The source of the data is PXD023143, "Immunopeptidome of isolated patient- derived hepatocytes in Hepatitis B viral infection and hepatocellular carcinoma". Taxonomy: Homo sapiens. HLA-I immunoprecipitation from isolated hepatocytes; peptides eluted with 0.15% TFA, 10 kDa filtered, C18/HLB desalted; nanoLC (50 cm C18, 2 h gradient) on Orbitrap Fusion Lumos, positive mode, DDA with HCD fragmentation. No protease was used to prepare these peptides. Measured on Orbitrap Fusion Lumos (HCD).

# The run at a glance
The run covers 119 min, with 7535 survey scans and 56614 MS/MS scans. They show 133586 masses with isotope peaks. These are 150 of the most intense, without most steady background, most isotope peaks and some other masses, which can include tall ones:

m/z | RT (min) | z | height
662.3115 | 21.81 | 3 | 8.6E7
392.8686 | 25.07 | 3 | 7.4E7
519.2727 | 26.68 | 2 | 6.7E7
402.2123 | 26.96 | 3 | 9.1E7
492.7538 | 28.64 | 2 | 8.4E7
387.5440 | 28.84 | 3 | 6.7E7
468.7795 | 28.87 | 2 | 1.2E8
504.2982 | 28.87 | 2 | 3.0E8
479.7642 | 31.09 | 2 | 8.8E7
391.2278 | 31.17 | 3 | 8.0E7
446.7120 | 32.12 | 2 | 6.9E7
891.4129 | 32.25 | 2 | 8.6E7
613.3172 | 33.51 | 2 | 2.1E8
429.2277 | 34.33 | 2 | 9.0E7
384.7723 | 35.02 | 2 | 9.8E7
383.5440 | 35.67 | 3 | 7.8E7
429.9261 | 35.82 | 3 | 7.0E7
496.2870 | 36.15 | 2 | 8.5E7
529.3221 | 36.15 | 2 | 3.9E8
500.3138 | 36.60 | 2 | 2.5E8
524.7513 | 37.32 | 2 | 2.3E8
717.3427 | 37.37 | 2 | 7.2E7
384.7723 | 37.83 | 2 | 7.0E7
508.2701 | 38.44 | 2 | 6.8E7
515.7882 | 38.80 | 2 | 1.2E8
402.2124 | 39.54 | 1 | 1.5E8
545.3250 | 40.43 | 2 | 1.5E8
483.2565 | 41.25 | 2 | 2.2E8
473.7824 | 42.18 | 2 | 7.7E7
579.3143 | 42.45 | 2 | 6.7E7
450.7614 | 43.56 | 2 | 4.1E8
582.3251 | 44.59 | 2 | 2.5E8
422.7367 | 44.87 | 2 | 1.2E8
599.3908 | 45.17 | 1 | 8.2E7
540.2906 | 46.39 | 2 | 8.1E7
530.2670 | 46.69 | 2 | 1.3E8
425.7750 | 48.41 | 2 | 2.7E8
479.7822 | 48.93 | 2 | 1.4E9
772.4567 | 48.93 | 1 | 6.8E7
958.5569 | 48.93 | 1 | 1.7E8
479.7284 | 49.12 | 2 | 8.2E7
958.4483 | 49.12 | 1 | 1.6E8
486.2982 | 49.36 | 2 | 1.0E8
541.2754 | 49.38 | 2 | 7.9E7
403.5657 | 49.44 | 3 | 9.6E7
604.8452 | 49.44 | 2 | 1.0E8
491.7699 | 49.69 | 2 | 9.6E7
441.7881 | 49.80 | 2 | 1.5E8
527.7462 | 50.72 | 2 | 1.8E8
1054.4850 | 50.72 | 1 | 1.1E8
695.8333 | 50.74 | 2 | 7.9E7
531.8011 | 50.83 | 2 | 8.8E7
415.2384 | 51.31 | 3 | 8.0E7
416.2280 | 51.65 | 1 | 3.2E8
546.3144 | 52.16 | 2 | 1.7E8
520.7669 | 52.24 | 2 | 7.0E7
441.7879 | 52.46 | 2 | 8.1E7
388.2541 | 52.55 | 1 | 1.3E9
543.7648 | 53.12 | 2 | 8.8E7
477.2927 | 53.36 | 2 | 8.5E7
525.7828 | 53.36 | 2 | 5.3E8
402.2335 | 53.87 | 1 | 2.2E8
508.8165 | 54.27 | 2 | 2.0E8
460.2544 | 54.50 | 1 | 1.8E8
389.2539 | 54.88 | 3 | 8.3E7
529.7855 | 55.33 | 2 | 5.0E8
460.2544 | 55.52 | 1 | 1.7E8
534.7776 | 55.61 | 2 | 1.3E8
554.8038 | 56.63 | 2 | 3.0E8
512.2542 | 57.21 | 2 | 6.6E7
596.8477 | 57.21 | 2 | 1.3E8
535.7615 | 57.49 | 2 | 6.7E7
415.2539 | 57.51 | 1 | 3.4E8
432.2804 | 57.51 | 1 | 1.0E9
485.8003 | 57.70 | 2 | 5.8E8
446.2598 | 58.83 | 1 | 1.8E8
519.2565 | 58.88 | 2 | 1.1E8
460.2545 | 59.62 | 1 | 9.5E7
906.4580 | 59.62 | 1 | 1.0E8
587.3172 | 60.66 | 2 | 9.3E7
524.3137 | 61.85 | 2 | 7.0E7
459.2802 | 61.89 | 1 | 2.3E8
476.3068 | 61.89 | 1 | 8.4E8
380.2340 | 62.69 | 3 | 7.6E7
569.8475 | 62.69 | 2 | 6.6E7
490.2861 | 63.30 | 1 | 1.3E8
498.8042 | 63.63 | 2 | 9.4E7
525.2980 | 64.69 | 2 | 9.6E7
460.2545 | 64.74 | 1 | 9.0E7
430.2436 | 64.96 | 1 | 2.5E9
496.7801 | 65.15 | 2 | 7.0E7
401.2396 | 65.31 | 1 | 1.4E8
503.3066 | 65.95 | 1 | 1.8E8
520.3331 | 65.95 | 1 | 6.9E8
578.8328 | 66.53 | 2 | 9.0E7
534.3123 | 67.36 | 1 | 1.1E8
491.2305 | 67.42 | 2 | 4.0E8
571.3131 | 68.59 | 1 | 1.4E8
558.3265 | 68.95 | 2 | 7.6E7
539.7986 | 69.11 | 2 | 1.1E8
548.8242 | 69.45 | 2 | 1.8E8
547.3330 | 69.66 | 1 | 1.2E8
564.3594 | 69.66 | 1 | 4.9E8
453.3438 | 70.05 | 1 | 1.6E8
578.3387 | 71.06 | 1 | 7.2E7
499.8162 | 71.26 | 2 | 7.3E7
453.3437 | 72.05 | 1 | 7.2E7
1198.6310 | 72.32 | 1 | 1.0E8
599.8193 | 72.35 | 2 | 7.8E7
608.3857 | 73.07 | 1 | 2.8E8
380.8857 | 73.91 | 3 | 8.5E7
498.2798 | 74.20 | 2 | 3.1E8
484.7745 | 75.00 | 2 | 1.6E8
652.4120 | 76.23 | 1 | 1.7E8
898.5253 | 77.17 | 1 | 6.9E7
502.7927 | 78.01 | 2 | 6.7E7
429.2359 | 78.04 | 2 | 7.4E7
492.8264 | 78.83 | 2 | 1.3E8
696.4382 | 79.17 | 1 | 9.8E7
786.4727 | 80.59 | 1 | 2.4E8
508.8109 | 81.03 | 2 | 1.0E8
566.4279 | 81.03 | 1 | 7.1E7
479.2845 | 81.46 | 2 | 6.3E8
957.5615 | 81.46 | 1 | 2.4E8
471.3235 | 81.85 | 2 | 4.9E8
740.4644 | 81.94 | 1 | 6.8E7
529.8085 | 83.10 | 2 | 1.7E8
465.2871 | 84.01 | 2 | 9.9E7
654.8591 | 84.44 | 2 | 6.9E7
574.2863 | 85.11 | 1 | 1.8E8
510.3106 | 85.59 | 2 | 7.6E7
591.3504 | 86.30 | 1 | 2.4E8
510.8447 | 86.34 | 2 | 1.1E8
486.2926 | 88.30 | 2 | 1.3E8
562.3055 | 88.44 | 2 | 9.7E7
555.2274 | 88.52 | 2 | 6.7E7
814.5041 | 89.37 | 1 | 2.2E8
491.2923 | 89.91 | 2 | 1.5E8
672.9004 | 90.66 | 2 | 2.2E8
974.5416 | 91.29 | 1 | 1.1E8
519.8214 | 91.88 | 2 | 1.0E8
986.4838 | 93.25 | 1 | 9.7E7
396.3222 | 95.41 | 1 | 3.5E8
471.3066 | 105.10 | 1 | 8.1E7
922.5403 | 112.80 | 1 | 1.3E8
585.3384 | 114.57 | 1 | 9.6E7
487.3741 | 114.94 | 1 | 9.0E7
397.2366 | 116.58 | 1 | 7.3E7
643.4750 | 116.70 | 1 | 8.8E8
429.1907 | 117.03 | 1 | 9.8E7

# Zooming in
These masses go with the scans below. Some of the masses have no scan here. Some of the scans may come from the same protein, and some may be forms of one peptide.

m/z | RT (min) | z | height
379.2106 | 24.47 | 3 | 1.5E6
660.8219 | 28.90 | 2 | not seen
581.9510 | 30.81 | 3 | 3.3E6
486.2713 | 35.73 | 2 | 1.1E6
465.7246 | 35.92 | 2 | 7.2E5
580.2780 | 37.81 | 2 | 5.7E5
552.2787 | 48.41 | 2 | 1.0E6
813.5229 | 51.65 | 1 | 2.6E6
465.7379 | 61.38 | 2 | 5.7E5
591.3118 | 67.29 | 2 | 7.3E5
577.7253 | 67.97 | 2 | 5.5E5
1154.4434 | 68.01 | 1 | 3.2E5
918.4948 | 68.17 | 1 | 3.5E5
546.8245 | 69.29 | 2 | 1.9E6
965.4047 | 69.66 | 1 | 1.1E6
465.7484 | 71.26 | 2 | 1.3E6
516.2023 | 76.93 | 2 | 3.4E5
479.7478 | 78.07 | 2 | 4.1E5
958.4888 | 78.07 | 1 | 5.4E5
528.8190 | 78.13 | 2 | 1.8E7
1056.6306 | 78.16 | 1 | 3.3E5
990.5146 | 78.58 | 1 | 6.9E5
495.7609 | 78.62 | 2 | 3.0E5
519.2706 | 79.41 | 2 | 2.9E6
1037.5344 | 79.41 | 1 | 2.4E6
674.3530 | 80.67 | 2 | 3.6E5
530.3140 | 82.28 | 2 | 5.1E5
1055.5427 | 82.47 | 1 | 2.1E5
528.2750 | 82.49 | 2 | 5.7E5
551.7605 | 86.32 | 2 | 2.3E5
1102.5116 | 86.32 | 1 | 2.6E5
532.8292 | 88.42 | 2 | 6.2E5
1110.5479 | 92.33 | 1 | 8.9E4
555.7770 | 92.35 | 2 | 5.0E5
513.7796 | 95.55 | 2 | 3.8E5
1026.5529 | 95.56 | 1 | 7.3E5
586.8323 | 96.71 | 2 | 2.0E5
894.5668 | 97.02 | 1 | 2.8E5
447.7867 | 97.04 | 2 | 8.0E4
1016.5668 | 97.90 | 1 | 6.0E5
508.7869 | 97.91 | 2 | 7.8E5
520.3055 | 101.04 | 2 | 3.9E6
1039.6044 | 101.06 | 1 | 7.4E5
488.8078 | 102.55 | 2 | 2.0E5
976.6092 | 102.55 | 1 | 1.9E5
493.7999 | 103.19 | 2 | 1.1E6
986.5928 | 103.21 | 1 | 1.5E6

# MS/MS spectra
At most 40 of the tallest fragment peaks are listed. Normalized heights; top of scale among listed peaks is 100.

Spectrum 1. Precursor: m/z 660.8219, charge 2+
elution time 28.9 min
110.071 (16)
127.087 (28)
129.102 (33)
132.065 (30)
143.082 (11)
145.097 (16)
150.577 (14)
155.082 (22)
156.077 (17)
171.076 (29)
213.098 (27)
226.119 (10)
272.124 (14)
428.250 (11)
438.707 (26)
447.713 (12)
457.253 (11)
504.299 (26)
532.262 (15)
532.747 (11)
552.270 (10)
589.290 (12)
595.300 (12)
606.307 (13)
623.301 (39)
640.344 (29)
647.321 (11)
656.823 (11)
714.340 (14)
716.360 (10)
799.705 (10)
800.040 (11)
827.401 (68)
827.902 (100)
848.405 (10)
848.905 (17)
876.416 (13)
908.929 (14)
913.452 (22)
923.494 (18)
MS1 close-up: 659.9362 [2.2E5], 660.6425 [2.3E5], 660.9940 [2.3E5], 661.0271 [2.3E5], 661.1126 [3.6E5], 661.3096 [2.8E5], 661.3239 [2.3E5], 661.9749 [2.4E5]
Peak labels: none
Interpretation: none found

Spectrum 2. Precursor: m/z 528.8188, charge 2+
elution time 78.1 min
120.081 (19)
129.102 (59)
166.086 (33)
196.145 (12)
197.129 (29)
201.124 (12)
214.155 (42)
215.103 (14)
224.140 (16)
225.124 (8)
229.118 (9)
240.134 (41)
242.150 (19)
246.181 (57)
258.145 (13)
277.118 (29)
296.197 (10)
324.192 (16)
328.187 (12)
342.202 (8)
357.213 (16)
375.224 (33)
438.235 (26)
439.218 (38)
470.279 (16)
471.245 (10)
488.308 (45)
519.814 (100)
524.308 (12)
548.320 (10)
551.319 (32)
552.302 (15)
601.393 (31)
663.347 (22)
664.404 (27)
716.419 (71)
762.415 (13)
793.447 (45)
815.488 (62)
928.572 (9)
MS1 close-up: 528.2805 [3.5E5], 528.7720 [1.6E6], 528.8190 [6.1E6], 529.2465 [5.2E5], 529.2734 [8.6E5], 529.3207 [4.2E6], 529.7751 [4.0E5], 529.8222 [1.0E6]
Peak labels: 201.124 DI-CO internal, 214.155 a2, 215.103 VD internal, 224.140 b2-H2O, 225.124 b2-NH3, 229.118 DI internal, 240.134 EK-H2O internal, 242.150 b2, 246.181 y2, 258.145 EK internal, 324.192 b3-NH3, 328.187 LVD internal, 342.202 DII internal, 357.213 y3-H2O, 375.224 y3, 438.235 b4-H2O, 439.218 b4-NH3, 470.279 b8 2+, 471.245 DIIE internal, 488.308 y4, 519.814 precursor-H2O 2+, 551.319 b5-H2O, 552.302 b5-NH3, 601.393 y5, 664.404 b6-H2O, 716.419 y6, 793.447 b7-H2O, 815.488 y7, 928.572 y8
Interpretation: QLVDIIEKV (0.99)
Protein: Proteasome activator complex subunit 3 (PSME3, P61289)

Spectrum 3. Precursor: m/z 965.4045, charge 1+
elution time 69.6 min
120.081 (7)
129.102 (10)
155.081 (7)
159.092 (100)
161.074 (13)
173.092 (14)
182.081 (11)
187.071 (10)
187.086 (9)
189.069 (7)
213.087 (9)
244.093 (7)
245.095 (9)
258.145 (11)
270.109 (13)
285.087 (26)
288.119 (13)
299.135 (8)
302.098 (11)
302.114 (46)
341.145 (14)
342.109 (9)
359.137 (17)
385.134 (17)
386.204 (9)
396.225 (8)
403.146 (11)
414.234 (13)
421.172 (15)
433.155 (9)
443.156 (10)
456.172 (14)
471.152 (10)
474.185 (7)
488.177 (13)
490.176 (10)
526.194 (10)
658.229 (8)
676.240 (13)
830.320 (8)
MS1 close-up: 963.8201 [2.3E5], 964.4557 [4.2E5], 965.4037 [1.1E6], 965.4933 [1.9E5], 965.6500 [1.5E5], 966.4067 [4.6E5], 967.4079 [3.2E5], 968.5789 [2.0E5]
Peak labels: 159.092 W immonium, 161.074 a2, 189.069 b2, 270.109 GET-H2O internal, 288.119 GET internal, 302.098 DGE internal, 359.137 WDG internal, 403.146 DGET internal, 433.155 MWD internal, 488.177 WDGE internal, 490.176 b4, 658.229 b6-H2O, 676.240 b6, 830.320 b8-H2O
Interpretation: GMWDGETAV (0.90)
Protein: Complement C2 (C2, P06681)

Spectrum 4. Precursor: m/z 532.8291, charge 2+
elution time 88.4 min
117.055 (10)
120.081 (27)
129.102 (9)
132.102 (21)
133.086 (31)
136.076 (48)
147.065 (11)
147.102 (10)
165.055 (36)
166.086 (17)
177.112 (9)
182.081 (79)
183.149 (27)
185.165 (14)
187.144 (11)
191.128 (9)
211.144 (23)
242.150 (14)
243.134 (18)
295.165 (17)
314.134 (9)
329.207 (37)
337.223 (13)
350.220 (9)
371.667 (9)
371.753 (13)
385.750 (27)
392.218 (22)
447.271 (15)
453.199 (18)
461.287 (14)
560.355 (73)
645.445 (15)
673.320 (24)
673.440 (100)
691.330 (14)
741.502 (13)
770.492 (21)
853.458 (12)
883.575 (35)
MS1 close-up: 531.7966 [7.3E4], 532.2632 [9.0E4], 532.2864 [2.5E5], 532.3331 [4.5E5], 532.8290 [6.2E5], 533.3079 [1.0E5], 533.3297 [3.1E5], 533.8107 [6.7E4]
Peak labels: 136.076 Y immonium, 182.081 y1, 183.149 a2, 211.144 b2, 295.165 y2, 337.223 b6 2+, 350.220 LHV internal, 385.750 b7 2+, 392.218 y3, 447.271 PLHV internal, 461.287 b4, 560.355 b5, 645.445 a6, 673.440 b6, 770.492 b7, 883.575 b8
Interpretation: LPLHVLPLY (0.99)
Protein: Probable ATP-dependent RNA helicase DHX37 (DHX37, Q8IY37)

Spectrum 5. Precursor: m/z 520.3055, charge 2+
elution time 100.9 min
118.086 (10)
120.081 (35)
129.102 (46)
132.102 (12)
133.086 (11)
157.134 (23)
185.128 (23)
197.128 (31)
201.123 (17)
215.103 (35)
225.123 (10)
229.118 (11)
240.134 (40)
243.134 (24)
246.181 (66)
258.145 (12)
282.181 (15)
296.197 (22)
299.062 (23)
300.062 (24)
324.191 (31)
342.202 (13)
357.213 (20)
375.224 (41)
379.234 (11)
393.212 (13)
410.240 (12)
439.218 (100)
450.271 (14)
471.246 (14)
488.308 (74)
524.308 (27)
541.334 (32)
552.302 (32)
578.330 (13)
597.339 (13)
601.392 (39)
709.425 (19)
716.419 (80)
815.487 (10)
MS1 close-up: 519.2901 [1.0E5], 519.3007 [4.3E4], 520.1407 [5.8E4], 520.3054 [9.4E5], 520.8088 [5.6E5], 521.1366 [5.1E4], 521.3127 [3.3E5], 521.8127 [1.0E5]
Relative to scan 2, this peptide measures about 17.03 Da lighter. The peaks in common include that scan's y2, y3, y4, y5, y6 and y7. Shifted by that mass: scan 2's b2 to 225.123.
Peak labels: 118.086 y1, 197.128 a2, 201.123 DI-CO internal, 215.103 VD internal, 225.123 b2, 229.118 DI internal, 240.134 EK-H2O internal, 243.134 IE internal, 246.181 y2, 258.145 EK internal, 296.197 a3, 324.191 b3, 342.202 DII internal, 357.213 y3-H2O, 375.224 y3, 439.218 b4, 471.246 DIIE internal, 488.308 y4, 524.308 a5, 552.302 b5, 601.392 y5, 716.419 y6, 815.487 y7
Interpretation: [-17.0265]-QLVDIIEKV (0.99)
Protein: Proteasome activator complex subunit 3 (PSME3, P61289)

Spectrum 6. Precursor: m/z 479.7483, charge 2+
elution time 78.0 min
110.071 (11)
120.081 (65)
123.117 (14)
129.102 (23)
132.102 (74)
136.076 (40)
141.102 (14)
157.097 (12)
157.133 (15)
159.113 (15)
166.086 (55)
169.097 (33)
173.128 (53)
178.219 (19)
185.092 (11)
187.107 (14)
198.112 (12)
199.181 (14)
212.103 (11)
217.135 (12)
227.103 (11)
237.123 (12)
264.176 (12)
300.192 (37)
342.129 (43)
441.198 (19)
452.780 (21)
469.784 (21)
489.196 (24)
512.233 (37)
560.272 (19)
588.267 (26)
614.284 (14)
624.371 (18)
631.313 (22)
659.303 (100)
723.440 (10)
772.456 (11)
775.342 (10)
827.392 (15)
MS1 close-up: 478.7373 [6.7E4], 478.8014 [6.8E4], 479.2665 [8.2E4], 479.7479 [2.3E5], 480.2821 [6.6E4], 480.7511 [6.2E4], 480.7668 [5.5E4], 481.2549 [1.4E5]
Peak labels: 120.081 F immonium, 132.102 y1, 217.135 a2, 300.192 y3, 342.129 PED internal, 441.198 PEDV internal, 489.196 b4, 512.233 PEDVA internal, 560.272 a5, 588.267 b5, 631.313 a6, 659.303 b6, 827.392 b8
Interpretation: FPEDVAPAL (0.99)
Protein: Complement C2 (C2, P06681)

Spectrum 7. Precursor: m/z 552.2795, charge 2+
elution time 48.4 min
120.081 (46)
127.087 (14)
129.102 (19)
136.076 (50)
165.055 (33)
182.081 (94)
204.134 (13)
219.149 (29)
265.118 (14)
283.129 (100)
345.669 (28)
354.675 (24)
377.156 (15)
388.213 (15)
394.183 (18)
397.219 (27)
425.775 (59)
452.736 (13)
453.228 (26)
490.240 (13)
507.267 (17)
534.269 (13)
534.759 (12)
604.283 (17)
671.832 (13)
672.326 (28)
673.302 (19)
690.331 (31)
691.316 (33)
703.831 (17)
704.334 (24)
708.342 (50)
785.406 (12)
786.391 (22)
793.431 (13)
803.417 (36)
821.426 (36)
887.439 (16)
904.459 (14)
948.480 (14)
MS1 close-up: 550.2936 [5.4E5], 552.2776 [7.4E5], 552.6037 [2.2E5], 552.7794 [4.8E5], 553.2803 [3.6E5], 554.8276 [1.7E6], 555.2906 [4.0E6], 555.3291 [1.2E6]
Peak labels: 136.076 Y immonium, 182.081 y1, 265.118 y2-H2O, 283.129 y2, 345.669 b6-H2O 2+, 354.675 b6 2+, 377.156 b3-NH3, 394.183 b3, 452.736 b8-H2O 2+, 453.228 b8-NH3 2+, 490.240 b4-NH3, 507.267 b4, 604.283 b5-NH3, 690.331 b6-H2O, 691.316 b6-NH3, 708.342 b6, 793.431 a7, 803.417 b7-H2O, 821.426 b7, 904.459 b8-H2O
Interpretation: QQHINSLTY (0.99)
Protein: Nuclear pore complex protein Nup98-Nup96 (NUP98, P52948)

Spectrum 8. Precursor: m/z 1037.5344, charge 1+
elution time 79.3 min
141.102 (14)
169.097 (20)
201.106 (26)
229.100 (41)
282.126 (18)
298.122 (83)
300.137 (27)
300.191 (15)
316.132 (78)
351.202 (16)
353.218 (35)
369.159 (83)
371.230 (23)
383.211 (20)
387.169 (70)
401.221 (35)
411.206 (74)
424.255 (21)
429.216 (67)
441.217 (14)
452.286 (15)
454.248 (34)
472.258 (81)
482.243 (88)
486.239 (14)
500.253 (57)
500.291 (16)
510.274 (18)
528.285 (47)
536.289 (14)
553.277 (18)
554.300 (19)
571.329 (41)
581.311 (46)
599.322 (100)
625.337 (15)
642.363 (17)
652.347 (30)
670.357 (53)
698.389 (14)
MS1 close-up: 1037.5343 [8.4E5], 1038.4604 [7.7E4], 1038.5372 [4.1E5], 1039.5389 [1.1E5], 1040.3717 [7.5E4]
Peak labels: 141.102 a2, 169.097 b2, 298.122 PMS-H2O internal, 300.137 b3, 300.191 SIV internal, 316.132 PMS internal, 371.230 SIVA internal, 387.169 b4, 429.216 PMSI internal, 472.258 a5, 482.243 b5-H2O, 500.253 b5, 528.285 PMSIV internal, 571.329 a6, 581.311 b6-H2O, 599.322 b6, 642.363 a7, 652.347 b7-H2O, 670.357 b7
Interpretation: APMSIVAVSY (0.99)
Protein: fMet-Leu-Phe receptor (FPR1, P21462)

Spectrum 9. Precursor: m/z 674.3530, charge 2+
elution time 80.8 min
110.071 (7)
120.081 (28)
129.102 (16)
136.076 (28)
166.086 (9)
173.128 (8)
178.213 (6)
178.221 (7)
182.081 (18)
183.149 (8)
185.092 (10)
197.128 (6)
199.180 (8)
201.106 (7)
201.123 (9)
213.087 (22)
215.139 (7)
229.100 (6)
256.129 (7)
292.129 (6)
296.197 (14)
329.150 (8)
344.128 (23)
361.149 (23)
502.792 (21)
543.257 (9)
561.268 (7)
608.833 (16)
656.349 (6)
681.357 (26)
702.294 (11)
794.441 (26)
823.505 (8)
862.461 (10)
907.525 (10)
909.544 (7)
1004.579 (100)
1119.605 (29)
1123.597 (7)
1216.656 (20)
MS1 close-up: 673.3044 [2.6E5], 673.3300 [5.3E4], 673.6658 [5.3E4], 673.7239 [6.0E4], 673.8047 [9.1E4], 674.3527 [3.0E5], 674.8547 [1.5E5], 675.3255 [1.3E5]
Peak labels: 136.076 Y immonium, 182.081 y1, 185.092 PD-CO internal, 197.128 LT-H2O internal, 201.106 a2, 213.087 PD internal, 215.139 LT internal, 229.100 b2, 344.128 b3, 502.792 y8 2+, 608.833 y10 2+, 681.357 y5, 794.441 y6, 907.525 y7, 1004.579 y8, 1119.605 y9, 1216.656 y10
Interpretation: MPDPLLTRELY (0.99)
Protein: Rho GTPase-activating protein 6 (ARHGAP6, O43182)

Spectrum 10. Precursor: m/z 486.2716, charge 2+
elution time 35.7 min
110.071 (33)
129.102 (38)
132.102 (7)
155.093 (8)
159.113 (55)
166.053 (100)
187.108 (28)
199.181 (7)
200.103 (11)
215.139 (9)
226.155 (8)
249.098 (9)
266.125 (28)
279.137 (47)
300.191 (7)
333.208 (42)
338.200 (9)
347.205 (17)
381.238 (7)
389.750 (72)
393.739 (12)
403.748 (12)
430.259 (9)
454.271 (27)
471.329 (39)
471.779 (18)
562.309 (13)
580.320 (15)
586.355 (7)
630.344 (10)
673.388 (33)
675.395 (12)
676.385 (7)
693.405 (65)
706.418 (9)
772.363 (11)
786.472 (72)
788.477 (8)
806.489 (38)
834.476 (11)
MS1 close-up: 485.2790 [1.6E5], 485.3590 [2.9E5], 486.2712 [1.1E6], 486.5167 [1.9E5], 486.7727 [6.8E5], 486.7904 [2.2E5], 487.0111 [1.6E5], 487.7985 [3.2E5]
Peak labels: 110.071 H immonium, 166.053 y1, 215.139 y2-CH4SO, 249.098 b2-NH3, 266.125 b2, 279.137 y2, 338.200 b6-H2O 2+, 347.205 b6 2+, 403.748 b7 2+, 454.271 precursor-CH4SO 2+, 562.309 b5-H2O, 580.320 b5, 675.395 b6-H2O, 676.385 b6-NH3, 693.405 b6, 706.418 y6, 788.477 b7-H2O, 806.489 b7, 834.476 y7
Interpretation: HQKSVLIM[+15.9949] (0.99)
Protein: Glutamine--fructose-6-phosphate aminotransferase [isomerizing] 1 (GFPT1, Q06210)
Probable second peptide in the scan: SVLSDPKVK, charge 2, m/z 486.79; its peaks: 187.108 b2, 300.191 b3, 471.329 y4, 586.355 y5, 673.388 y6, 786.472 y7

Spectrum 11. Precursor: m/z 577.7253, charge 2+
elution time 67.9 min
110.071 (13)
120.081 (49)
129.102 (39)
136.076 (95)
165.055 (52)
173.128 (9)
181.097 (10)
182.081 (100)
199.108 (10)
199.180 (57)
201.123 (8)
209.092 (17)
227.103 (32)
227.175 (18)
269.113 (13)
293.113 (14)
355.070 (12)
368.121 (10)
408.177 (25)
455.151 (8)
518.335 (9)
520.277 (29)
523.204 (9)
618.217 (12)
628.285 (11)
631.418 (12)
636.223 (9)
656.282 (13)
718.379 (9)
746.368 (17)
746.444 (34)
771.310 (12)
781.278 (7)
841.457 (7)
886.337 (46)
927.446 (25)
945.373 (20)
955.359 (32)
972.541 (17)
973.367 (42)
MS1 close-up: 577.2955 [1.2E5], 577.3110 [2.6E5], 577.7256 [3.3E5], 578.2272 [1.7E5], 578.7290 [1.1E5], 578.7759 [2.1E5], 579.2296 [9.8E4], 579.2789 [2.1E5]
Peak labels: 110.071 H immonium, 120.081 F immonium, 136.076 Y immonium, 181.097 a2, 182.081 y1, 209.092 b2, 269.113 y2, 368.121 HDD internal, 455.151 HDDS internal, 618.217 y5-H2O, 628.285 a5, 636.223 y5, 656.282 b5, 771.310 b6, 781.278 y6-H2O, 886.337 b7, 945.373 a8, 955.359 b8-H2O, 973.367 b8
Interpretation: [-17.0265]-QPFYHDDSY (0.99)
Protein: Transcription factor JunB (JUNB, P17275)
Probable second peptide in the scan: LIKYLDPEY, charge 2, m/z 577.31; its peaks: 227.175 b2, 408.177 y3, 518.335 b4, 523.204 y4, 631.418 b5, 746.444 b6, 927.446 y7, 972.541 b8

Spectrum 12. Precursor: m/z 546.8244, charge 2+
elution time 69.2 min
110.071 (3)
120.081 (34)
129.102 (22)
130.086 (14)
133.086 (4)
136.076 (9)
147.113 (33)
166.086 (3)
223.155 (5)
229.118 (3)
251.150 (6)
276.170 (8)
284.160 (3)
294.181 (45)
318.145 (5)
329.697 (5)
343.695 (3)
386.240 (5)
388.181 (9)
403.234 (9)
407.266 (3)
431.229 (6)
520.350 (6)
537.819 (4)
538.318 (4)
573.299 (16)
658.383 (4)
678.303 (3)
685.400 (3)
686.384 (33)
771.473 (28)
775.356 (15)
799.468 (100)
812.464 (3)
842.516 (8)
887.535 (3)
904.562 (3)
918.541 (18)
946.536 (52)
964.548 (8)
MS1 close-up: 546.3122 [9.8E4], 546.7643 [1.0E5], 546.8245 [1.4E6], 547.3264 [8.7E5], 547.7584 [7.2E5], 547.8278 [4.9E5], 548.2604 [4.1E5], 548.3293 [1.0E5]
Peak labels: 120.081 F immonium, 129.102 y1-H2O, 130.086 y1-NH3, 147.113 y1, 229.118 DL internal, 276.170 y2-H2O, 284.160 b3-H2O, 294.181 y2, 343.695 b6 2+, 407.266 y3, 520.350 y4, 537.819 precursor-H2O 2+, 538.318 precursor-H2O 2+ isotope, 573.299 b5, 686.384 b6, 771.473 a7, 799.468 b7, 887.535 y7-NH3, 904.562 y7, 918.541 a8, 946.536 b8
Interpretation: STLRDLIFK (0.99)
Protein: Symplekin (SYMPK, Q92797)

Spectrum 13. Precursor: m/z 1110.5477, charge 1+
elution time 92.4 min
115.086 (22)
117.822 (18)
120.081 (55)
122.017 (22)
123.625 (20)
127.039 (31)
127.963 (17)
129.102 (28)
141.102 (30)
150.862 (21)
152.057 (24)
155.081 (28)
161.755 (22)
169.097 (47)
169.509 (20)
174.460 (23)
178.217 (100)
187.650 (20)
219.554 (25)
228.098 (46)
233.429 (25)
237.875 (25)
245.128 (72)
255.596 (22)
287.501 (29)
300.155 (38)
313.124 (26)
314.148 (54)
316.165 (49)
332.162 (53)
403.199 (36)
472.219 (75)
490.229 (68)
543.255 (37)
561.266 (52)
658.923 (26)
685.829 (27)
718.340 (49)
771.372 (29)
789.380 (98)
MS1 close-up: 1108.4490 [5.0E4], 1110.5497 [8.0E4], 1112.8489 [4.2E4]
Peak labels: 120.081 F immonium, 141.102 a2, 169.097 b2, 300.155 ALD internal, 314.148 PFS-H2O internal, 316.165 b3, 332.162 PFS internal, 403.199 b4, 472.219 b5-H2O, 490.229 b5, 543.255 b6-H2O, 561.266 b6, 771.372 b8-H2O, 789.380 b8
Interpretation: APFSSALDVGF (0.99)
Protein: Ubiquitin-like modifier-activating enzyme ATG7 (ATG7, O95352)

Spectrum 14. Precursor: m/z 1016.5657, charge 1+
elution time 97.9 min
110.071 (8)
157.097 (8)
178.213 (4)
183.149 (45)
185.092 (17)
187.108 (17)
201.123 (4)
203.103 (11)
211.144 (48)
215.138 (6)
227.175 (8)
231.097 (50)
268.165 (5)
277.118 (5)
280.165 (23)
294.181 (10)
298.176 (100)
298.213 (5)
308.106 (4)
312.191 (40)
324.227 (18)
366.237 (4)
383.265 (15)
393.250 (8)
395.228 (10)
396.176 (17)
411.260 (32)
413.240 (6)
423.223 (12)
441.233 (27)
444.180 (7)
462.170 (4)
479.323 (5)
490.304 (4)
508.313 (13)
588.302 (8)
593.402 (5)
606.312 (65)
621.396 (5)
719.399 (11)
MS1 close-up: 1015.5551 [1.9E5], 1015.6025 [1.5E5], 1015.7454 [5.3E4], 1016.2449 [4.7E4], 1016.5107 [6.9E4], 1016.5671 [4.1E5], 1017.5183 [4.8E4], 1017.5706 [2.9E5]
Peak labels: 157.097 a2, 183.149 PI-CO internal, 185.092 b2, 203.103 TE-CO internal, 211.144 PI internal, 215.138 IT internal, 227.175 IL internal, 231.097 TE internal, 277.118 y2-H2O, 294.181 PIT-H2O internal, 298.176 b3, 312.191 PIT internal, 324.227 PIL internal, 383.265 a4, 393.250 b4-H2O, 396.176 y3, 411.260 b4, 441.233 PITE internal, 490.304 b5-H2O, 508.313 b5, 588.302 y5-H2O, 593.402 a6, 606.312 y5, 621.396 b6, 719.399 y6
Interpretation: SPILPITEF (0.99)
Protein: Lamina-associated polypeptide 2, isoforms beta/gamma (TMPO, P42167)

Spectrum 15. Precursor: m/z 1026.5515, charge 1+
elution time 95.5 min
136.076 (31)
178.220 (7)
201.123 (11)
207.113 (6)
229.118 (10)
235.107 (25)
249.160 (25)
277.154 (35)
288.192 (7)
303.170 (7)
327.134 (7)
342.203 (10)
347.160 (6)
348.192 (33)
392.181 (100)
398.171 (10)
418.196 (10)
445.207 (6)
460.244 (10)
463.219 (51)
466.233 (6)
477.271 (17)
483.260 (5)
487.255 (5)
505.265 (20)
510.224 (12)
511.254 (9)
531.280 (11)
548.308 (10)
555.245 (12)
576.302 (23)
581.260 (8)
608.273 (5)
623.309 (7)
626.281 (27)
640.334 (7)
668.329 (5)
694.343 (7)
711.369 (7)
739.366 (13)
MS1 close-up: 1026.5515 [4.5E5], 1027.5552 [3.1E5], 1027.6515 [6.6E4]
Peak labels: 136.076 Y immonium, 249.160 a2, 277.154 b2, 288.192 y3, 342.203 LDI internal, 348.192 IYA internal, 392.181 b3, 463.219 DIYA internal, 477.271 a4, 487.255 b4-H2O, 505.265 b4, 640.334 a5, 668.329 b5, 711.369 a6, 739.366 b6
Interpretation: YLDIYAIGV (0.99)
Protein: Complement C2 (C2, P06681)

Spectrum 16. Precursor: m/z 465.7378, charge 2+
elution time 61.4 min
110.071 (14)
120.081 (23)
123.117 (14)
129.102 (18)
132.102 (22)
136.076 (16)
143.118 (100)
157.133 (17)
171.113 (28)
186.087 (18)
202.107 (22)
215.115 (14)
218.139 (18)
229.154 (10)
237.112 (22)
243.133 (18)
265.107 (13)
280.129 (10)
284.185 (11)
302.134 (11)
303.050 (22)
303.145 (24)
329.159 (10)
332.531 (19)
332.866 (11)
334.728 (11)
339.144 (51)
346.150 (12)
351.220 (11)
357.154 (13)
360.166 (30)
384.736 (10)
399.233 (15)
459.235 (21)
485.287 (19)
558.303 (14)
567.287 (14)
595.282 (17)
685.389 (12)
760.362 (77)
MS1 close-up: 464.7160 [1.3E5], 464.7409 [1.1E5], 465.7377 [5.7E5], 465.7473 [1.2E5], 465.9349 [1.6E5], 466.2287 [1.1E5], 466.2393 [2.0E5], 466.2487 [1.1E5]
Peak labels: 110.071 H immonium, 120.081 F immonium, 143.118 a2, 171.113 b2, 302.134 VSD internal, 303.145 y2, 360.166 y3, 459.235 y4, 558.303 y5, 760.362 y7
Interpretation: AVSDVVGHF (0.99)
Protein: TOX high mobility group box family member 4 (TOX4, O94842)

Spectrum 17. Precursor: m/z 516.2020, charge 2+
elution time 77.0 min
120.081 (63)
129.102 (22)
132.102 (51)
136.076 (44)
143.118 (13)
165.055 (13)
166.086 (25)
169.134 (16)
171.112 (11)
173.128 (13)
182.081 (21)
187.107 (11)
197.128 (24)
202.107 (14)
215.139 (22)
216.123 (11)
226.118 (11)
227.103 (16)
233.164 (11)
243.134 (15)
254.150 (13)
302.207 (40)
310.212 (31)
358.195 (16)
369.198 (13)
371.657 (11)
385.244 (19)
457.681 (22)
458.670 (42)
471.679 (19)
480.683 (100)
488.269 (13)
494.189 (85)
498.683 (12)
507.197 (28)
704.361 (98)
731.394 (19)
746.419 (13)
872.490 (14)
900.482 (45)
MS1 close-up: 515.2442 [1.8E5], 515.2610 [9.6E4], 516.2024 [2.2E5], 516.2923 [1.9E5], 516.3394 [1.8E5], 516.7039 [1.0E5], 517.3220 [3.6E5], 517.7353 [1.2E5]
Peak labels: none
Interpretation: none found

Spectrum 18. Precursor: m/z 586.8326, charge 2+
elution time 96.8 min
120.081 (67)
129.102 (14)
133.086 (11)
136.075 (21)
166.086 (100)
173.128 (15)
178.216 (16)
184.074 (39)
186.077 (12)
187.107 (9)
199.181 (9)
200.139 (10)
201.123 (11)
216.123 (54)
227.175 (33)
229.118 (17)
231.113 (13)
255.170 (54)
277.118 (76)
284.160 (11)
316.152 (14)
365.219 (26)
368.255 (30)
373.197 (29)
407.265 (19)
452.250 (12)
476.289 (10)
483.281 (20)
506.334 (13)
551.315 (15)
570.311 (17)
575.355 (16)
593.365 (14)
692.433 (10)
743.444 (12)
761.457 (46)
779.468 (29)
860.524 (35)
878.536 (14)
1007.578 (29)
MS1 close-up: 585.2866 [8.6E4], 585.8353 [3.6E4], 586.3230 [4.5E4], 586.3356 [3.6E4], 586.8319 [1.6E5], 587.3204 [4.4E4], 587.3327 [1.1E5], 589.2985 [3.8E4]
Peak labels: 120.081 F immonium, 166.086 y1, 187.107 VS internal, 201.123 VE-CO internal, 229.118 VE internal, 277.118 y2-H2O, 284.160 PVS internal, 316.152 SVE internal, 407.265 b4, 506.334 b5, 575.355 b6-H2O, 593.365 b6, 692.433 b7, 761.457 b8-H2O, 779.468 b8, 860.524 b9-H2O, 878.536 b9, 1007.578 b10
Interpretation: VPLPVSVSVEF (0.98)
Protein: Alpha-2-HS-glycoprotein (AHSG, P12763, Bos taurus), a common contaminant

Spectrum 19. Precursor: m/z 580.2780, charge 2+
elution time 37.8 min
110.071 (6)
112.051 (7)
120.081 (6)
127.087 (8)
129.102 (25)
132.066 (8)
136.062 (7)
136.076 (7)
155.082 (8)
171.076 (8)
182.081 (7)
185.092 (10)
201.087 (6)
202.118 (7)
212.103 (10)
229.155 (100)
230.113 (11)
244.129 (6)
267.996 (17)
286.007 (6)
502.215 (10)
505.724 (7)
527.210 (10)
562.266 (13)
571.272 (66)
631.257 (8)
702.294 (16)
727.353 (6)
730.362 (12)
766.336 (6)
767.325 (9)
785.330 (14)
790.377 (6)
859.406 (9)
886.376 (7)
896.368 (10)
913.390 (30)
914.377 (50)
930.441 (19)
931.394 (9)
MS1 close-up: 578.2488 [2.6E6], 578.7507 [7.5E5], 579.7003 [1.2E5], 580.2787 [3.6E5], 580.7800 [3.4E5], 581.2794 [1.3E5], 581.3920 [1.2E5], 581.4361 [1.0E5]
Peak labels: 201.087 AE internal, 202.118 a2, 212.103 b2-H2O, 229.155 y2, 230.113 b2, 244.129 DK internal, 502.215 EDKE internal, 505.724 b9-H2O 2+, 527.210 b5-H2O, 571.272 precursor-H2O 2+, 730.362 y6, 785.330 b7-NH3, 859.406 y7, 913.390 b8-H2O, 914.377 b8-NH3, 930.441 y8, 931.394 b8
Interpretation: QTAEDKEEPL (0.90)
Protein: Heat shock protein 75 kDa, mitochondrial (TRAP1, Q12931)

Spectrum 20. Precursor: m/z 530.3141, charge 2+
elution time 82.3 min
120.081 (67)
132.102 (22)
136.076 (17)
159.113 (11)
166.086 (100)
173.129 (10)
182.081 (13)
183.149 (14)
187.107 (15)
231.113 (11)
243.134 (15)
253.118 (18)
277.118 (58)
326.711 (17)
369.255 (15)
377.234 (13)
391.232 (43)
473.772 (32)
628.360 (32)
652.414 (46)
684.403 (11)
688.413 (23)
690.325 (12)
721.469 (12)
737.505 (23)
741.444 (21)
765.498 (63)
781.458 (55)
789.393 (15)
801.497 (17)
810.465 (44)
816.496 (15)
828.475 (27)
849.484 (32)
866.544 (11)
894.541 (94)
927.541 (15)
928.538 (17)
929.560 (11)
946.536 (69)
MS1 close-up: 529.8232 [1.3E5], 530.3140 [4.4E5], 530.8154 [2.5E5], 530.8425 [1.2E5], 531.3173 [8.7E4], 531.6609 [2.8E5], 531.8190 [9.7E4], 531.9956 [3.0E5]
Peak labels: 120.081 F immonium, 166.086 y1, 183.149 a2, 243.134 LE internal, 277.118 y2-H2O, 326.711 b6 2+, 473.772 y8 2+, 652.414 b6, 737.505 a7, 765.498 b7, 849.484 y7, 866.544 a8, 894.541 b8, 946.536 y8
Interpretation: LPARLTLEF (0.99)
Protein: Ubiquitin-like modifier-activating enzyme ATG7 (ATG7, O95352)

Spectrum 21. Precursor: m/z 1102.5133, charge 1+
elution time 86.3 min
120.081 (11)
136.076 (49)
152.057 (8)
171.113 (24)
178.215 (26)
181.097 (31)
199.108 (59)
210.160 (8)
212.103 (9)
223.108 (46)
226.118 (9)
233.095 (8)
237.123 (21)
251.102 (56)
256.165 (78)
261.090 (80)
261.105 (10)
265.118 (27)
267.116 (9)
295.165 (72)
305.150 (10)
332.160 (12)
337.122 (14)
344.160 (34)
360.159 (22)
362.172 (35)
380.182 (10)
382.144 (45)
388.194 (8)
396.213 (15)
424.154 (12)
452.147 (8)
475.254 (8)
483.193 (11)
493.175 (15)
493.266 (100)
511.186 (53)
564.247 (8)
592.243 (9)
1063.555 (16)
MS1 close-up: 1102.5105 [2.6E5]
Peak labels: 136.076 Y immonium, 171.113 PT-CO internal, 181.097 PT-H2O internal, 199.108 PT internal, 223.108 a2, 233.095 ME-CO internal, 237.123 TY-CO internal, 251.102 b2, 261.090 ME internal, 265.118 TY internal, 295.165 y2, 344.160 PTY-H2O internal, 360.159 MEV internal, 362.172 PTY internal, 382.144 b3, 396.213 y3, 424.154 YME internal, 475.254 y4-H2O, 483.193 a4, 493.175 b4-H2O, 493.266 y4, 511.186 b4, 592.243 b5-H2O
Interpretation: SYMEVPTYL (0.99)
Protein: Lysosomal-associated transmembrane protein 5 (LAPTM5, Q13571)

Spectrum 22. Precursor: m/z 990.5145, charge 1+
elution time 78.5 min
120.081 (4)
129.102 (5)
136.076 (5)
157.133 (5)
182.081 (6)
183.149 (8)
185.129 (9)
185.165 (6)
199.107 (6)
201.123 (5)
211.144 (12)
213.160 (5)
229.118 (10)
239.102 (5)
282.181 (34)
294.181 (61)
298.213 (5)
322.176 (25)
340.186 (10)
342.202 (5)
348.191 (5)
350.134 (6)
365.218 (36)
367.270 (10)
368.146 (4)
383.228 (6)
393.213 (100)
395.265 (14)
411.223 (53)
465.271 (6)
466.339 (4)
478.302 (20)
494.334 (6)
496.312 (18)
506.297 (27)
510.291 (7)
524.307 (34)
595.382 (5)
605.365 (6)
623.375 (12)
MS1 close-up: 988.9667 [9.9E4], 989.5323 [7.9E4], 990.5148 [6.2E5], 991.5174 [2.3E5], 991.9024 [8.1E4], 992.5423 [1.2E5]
Peak labels: 136.076 Y immonium, 157.133 LA-CO internal, 182.081 y1, 183.149 PL-CO internal, 185.129 LA internal, 185.165 IV-CO internal, 199.107 a2, 201.123 VE-CO internal, 211.144 PL internal, 213.160 IV internal, 229.118 VE internal, 239.102 y2, 282.181 PLA internal, 298.213 LAI internal, 340.186 b3, 342.202 IVE internal, 350.134 y3-H2O, 368.146 y3, 383.228 a4, 393.213 b4-H2O, 395.265 PLAI internal, 411.223 b4, 494.334 PLAIV internal, 496.312 a5, 506.297 b5-H2O, 524.307 b5, 595.382 a6, 605.365 b6-H2O, 623.375 b6
Interpretation: EPLAIVEGY (0.99)
Protein: DNA-(apurinic or apyrimidinic site) endonuclease 2 (APEX2, Q9UBZ4)

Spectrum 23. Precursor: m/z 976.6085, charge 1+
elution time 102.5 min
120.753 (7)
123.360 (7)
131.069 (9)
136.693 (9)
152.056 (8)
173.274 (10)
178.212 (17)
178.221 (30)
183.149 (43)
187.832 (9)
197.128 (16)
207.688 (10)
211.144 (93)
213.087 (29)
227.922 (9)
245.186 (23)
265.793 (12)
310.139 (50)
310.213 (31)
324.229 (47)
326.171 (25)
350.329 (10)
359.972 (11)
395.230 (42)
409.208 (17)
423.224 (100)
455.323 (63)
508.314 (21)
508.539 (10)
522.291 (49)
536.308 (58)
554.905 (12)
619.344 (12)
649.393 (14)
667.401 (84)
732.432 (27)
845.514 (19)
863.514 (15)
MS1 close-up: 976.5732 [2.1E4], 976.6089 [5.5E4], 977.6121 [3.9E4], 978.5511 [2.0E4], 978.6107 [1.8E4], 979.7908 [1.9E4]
Peak labels: 183.149 a2, 197.128 PV internal, 211.144 b2, 213.087 PD internal, 245.186 y2, 310.139 PDP internal, 310.213 b3, 324.229 PIL internal, 326.171 DPI internal, 409.208 PVPD internal, 423.224 PDPI internal, 455.323 y4, 522.291 b5, 536.308 PDPIL internal, 619.344 b6, 649.393 y6-H2O, 667.401 y6, 732.432 b7, 845.514 b8
Interpretation: LPVPDPILL (0.99)
Protein: Proteasome activator complex subunit 3 (PSME3, P61289)

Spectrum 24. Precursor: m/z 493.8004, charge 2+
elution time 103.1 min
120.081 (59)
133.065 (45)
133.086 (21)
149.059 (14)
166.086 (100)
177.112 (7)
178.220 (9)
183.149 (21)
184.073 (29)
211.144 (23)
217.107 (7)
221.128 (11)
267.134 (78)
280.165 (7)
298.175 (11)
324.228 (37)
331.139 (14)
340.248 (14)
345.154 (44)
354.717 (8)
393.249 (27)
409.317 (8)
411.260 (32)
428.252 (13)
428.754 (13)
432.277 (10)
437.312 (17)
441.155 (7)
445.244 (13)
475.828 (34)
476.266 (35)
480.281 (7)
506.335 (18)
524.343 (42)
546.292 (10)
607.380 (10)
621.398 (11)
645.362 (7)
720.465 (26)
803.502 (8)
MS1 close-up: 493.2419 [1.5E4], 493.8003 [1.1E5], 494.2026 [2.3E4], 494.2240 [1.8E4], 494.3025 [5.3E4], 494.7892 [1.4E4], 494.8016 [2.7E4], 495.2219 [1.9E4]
Peak labels: 120.081 F immonium, 166.086 y1, 183.149 a2, 211.144 b2, 267.134 y2, 280.165 LSP-H2O internal, 298.175 LSP internal, 324.228 b3, 409.317 a4, 411.260 PLLS internal, 437.312 b4, 445.244 y4-H2O, 506.335 b5-H2O, 524.343 b5, 607.380 PLLSPV internal, 621.398 b6, 645.362 y6-H2O, 720.465 b7, 803.502 b8-H2O
Interpretation: LPLLSPVTF (0.95)
Protein: Cdc42 effector protein 3 (CDC42EP3, Q9UKI2)

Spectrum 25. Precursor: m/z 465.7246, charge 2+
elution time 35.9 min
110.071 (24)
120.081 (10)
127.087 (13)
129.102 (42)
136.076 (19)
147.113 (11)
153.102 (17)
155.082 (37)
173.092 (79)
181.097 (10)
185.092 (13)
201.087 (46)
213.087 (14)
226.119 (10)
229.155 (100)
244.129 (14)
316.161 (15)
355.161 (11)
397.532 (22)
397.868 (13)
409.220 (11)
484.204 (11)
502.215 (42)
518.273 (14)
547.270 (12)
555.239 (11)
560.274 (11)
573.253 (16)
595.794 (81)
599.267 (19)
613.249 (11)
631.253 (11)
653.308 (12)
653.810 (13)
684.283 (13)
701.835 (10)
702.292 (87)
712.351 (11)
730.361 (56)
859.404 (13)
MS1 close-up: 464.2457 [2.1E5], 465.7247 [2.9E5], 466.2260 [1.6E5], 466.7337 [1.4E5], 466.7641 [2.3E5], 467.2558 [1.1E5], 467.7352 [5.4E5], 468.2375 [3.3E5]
Against scan 19, the neutral mass is about 229.11 Da lighter. The peaks in common include that scan's y2, y6 and y7. Moved by the same mass: scan 19's b8 to 702.292 (b6 here).
Peak labels: 173.092 a2, 201.087 b2, 229.155 y2, 244.129 DK internal, 502.215 EDKE internal, 555.239 b5-H2O, 573.253 b5, 684.283 b6-H2O, 702.292 b6, 712.351 y6-H2O, 730.361 y6, 859.404 y7
Interpretation: AEDKEEPL (0.99)
Protein: Heat shock protein 75 kDa, mitochondrial (TRAP1, Q12931)

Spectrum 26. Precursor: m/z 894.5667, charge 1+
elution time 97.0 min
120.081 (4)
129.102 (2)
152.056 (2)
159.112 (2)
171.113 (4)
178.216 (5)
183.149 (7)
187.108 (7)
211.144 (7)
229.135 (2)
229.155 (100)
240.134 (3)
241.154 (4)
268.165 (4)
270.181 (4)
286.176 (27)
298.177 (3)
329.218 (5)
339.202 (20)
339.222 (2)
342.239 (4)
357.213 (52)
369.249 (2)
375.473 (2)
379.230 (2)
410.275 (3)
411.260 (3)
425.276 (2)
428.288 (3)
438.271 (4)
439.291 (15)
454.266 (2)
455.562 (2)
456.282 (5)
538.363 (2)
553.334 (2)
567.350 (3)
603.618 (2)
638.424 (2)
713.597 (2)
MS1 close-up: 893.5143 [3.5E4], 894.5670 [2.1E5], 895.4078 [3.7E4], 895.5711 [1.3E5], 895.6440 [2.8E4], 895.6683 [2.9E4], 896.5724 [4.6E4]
Peak labels: 159.112 a2, 171.113 VA internal, 187.108 b2, 211.144 y2-H2O, 229.155 y2, 268.165 AVP internal, 270.181 VVA internal, 286.176 b3, 329.218 a4, 339.202 b4-H2O, 342.239 y3, 357.213 b4, 369.249 VVAV internal, 428.288 a5, 438.271 b5-H2O, 439.291 y4, 456.282 b5, 538.363 y5, 553.334 b6
Interpretation: SVVAVPLPL (0.99)
Protein: Alpha-2-HS-glycoprotein (AHSG, P12763, Bos taurus), a common contaminant

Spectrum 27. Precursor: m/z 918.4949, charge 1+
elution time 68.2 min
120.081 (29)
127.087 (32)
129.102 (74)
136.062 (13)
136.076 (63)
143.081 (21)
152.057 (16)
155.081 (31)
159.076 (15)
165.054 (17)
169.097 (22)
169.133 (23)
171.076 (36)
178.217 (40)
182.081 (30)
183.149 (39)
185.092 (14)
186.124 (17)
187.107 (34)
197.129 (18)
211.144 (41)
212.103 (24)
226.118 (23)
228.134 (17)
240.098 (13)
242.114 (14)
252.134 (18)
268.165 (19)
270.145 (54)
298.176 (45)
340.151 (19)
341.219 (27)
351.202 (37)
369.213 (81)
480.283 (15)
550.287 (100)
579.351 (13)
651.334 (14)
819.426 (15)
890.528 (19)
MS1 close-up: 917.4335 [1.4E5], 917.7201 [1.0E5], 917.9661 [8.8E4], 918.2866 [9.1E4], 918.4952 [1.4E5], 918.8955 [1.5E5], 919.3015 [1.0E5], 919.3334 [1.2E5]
Peak labels: 136.076 Y immonium, 169.133 a2, 182.081 y1, 197.129 b2, 252.134 PAT-H2O internal, 268.165 b3, 270.145 PAT internal, 298.176 PLS internal, 340.151 y3, 341.219 a4, 351.202 b4-H2O, 369.213 b4, 480.283 PATPL internal, 550.287 y5, 579.351 b6, 651.334 y6, 819.426 y8
Interpretation: VPATPLSAY (0.99)
Protein: GRB2-associated-binding protein 2 (GAB2, Q9UQC2)

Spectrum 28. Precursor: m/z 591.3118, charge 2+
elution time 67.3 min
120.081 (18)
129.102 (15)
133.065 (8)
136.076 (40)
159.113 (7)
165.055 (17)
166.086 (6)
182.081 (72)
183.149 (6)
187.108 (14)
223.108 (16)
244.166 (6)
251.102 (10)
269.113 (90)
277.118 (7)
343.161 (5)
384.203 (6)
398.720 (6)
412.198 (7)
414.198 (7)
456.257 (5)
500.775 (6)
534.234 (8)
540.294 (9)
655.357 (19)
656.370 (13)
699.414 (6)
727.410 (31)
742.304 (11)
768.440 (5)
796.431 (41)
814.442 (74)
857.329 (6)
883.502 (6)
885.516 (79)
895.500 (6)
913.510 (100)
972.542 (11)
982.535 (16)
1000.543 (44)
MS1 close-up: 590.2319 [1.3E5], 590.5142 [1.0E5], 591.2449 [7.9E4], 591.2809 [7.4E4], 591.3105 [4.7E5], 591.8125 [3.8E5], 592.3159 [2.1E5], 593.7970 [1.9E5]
Peak labels: 136.076 Y immonium, 159.113 SV-CO internal, 182.081 y1, 187.108 SV internal, 251.102 y2-H2O, 269.113 y2, 398.720 b8-H2O 2+, 456.257 b4, 500.775 b10 2+, 656.370 b6, 699.414 a7, 727.410 b7, 796.431 b8-H2O, 814.442 b8, 885.516 a9, 895.500 b9-H2O, 913.510 b9, 972.542 a10, 982.535 b10-H2O, 1000.543 b10
Interpretation: DAIRSLASVSY (0.99)
Protein: ATP-dependent RNA helicase DDX50 (DDX50, Q9BQ39)

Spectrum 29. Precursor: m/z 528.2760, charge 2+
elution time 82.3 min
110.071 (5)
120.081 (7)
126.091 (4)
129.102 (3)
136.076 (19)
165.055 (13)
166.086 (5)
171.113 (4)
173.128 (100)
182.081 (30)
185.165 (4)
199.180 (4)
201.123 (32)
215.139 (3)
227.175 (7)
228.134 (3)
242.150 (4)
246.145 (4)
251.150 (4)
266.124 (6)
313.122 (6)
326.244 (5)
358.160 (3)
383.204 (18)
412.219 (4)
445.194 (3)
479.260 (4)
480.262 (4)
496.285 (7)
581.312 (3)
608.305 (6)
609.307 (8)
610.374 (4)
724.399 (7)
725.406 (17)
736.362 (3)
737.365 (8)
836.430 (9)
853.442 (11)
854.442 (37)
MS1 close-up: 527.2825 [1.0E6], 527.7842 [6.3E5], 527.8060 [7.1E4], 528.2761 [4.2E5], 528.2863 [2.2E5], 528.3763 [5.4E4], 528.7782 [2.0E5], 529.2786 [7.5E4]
Peak labels: 136.076 Y immonium, 173.128 a2, 182.081 y1, 201.123 b2, 215.139 LT internal, 242.150 IQ internal, 313.122 y2, 725.406 b7-H2O
Interpretation: TVIQSLTMY (0.90)
Protein: Symplekin (SYMPK, Q92797)
Probable second peptide in the scan: SLEDILHQV, charge 2, m/z 527.28; its peaks: 246.145 y2, 383.204 y3, 445.194 b4, 496.285 y4, 724.399 y6, 853.442 y7

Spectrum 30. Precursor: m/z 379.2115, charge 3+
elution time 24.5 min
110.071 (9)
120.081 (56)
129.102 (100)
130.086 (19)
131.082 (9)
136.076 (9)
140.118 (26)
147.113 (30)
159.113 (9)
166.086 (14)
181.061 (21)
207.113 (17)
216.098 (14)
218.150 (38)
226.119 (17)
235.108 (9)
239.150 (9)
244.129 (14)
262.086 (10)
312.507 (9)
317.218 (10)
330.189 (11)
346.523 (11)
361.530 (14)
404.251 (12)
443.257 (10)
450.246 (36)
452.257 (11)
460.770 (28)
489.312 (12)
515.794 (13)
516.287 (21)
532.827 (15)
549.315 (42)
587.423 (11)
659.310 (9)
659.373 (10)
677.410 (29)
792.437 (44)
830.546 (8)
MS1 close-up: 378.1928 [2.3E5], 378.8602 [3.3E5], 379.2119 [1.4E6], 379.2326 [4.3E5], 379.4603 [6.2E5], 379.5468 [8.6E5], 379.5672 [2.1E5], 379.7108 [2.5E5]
Peak labels: 120.081 F immonium, 166.086 y1, 216.098 b2, 450.246 y3, 452.257 y7-NH3 2+, 460.770 y7 2+, 515.794 y8-H2O 2+, 516.287 y8-NH3 2+, 549.315 y4, 677.410 y5, 792.437 y6
Interpretation: SQKDKVRQF (0.99)
Protein: DCN1-like protein 1 (DCUN1D1, Q96GG9) (or a close relative)

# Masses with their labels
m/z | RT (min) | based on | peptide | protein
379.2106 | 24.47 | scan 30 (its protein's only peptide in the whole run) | SQKDKVRQF | DCUN1D1 (or a close relative) (rests on one peptide)
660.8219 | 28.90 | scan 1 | unassigned | -
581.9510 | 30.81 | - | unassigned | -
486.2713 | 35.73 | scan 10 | HQKSVLIM[+15.9949] | GFPT1
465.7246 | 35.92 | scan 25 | AEDKEEPL | TRAP1
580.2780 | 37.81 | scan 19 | QTAEDKEEPL | TRAP1
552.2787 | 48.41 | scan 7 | QQHINSLTY | NUP98
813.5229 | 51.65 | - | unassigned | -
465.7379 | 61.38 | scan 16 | AVSDVVGHF | TOX4
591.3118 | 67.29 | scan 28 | DAIRSLASVSY | DDX50
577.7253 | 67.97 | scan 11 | [-17.0265]-QPFYHDDSY | JUNB
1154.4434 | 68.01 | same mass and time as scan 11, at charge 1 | [-17.0265]-QPFYHDDSY | JUNB
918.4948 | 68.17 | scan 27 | VPATPLSAY | GAB2
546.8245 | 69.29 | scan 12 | STLRDLIFK | SYMPK
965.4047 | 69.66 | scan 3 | GMWDGETAV | C2
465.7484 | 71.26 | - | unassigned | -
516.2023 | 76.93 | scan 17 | unassigned | -
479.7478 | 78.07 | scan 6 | FPEDVAPAL | C2
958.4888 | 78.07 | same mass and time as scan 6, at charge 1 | FPEDVAPAL | C2
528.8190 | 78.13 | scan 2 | QLVDIIEKV | PSME3
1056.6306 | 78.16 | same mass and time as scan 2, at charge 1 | QLVDIIEKV | PSME3
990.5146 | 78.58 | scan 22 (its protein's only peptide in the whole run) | EPLAIVEGY | APEX2 (rests on one peptide)
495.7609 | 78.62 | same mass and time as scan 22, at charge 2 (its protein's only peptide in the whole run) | EPLAIVEGY | APEX2 (rests on one peptide)
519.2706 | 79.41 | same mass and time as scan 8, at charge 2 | APMSIVAVSY | FPR1
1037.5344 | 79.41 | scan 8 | APMSIVAVSY | FPR1
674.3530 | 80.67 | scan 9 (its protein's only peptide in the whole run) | MPDPLLTRELY | ARHGAP6 (rests on one peptide)
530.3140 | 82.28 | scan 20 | LPARLTLEF | ATG7
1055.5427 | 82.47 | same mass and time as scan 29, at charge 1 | TVIQSLTMY | SYMPK
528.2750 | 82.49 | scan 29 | TVIQSLTMY | SYMPK
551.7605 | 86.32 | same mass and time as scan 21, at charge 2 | SYMEVPTYL | LAPTM5
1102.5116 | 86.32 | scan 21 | SYMEVPTYL | LAPTM5
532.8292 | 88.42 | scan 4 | LPLHVLPLY | DHX37
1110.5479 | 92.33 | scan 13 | APFSSALDVGF | ATG7
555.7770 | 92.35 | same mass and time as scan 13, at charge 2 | APFSSALDVGF | ATG7
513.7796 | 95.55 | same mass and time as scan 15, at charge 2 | YLDIYAIGV | C2
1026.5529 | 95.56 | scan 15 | YLDIYAIGV | C2
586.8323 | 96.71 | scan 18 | VPLPVSVSVEF | AHSG of Bos taurus, a contaminant
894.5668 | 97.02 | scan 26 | SVVAVPLPL | AHSG of Bos taurus, a contaminant
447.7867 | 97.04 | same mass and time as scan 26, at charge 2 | SVVAVPLPL | AHSG of Bos taurus, a contaminant
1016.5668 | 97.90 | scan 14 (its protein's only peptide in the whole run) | SPILPITEF | TMPO (rests on one peptide)
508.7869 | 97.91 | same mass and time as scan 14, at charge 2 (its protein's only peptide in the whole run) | SPILPITEF | TMPO (rests on one peptide)
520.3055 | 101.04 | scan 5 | [-17.0265]-QLVDIIEKV | PSME3
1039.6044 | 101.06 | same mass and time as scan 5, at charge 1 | [-17.0265]-QLVDIIEKV | PSME3
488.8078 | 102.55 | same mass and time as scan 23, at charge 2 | LPVPDPILL | PSME3
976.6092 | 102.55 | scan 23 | LPVPDPILL | PSME3
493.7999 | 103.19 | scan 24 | LPLLSPVTF | CDC42EP3
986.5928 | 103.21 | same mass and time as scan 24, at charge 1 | LPLLSPVTF | CDC42EP3

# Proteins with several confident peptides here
- Scans 2, 5 and 23: 2 peptides of Proteasome activator complex subunit 3 (PSME3, P61289). These scans cover residues 64-72 and 114-122 of its 254 residues.
- Scans 3, 6 and 15: 3 peptides of Complement C2 (C2, P06681). These scans cover residues 135-143, 212-220 and 405-413 of its 752 residues.
- Scans 12 and 29: 2 peptides of Symplekin (SYMPK, Q92797). These scans cover residues 697-705 and 1001-1009 of its 1274 residues.
- Scans 13 and 20: 2 peptides of Ubiquitin-like modifier-activating enzyme ATG7 (ATG7, O95352). These scans cover residues 16-26 and 59-67 of its 703 residues.
- Scans 18 and 26: 2 peptides of Alpha-2-HS-glycoprotein (AHSG, P12763, Bos taurus), a common contaminant. These scans cover residues 191-201 and 296-304 of its 359 residues.
- Scans 19 and 25: 2 peptides of Heat shock protein 75 kDa, mitochondrial (TRAP1, Q12931). These scans cover residues 62-71 of its 704 residues.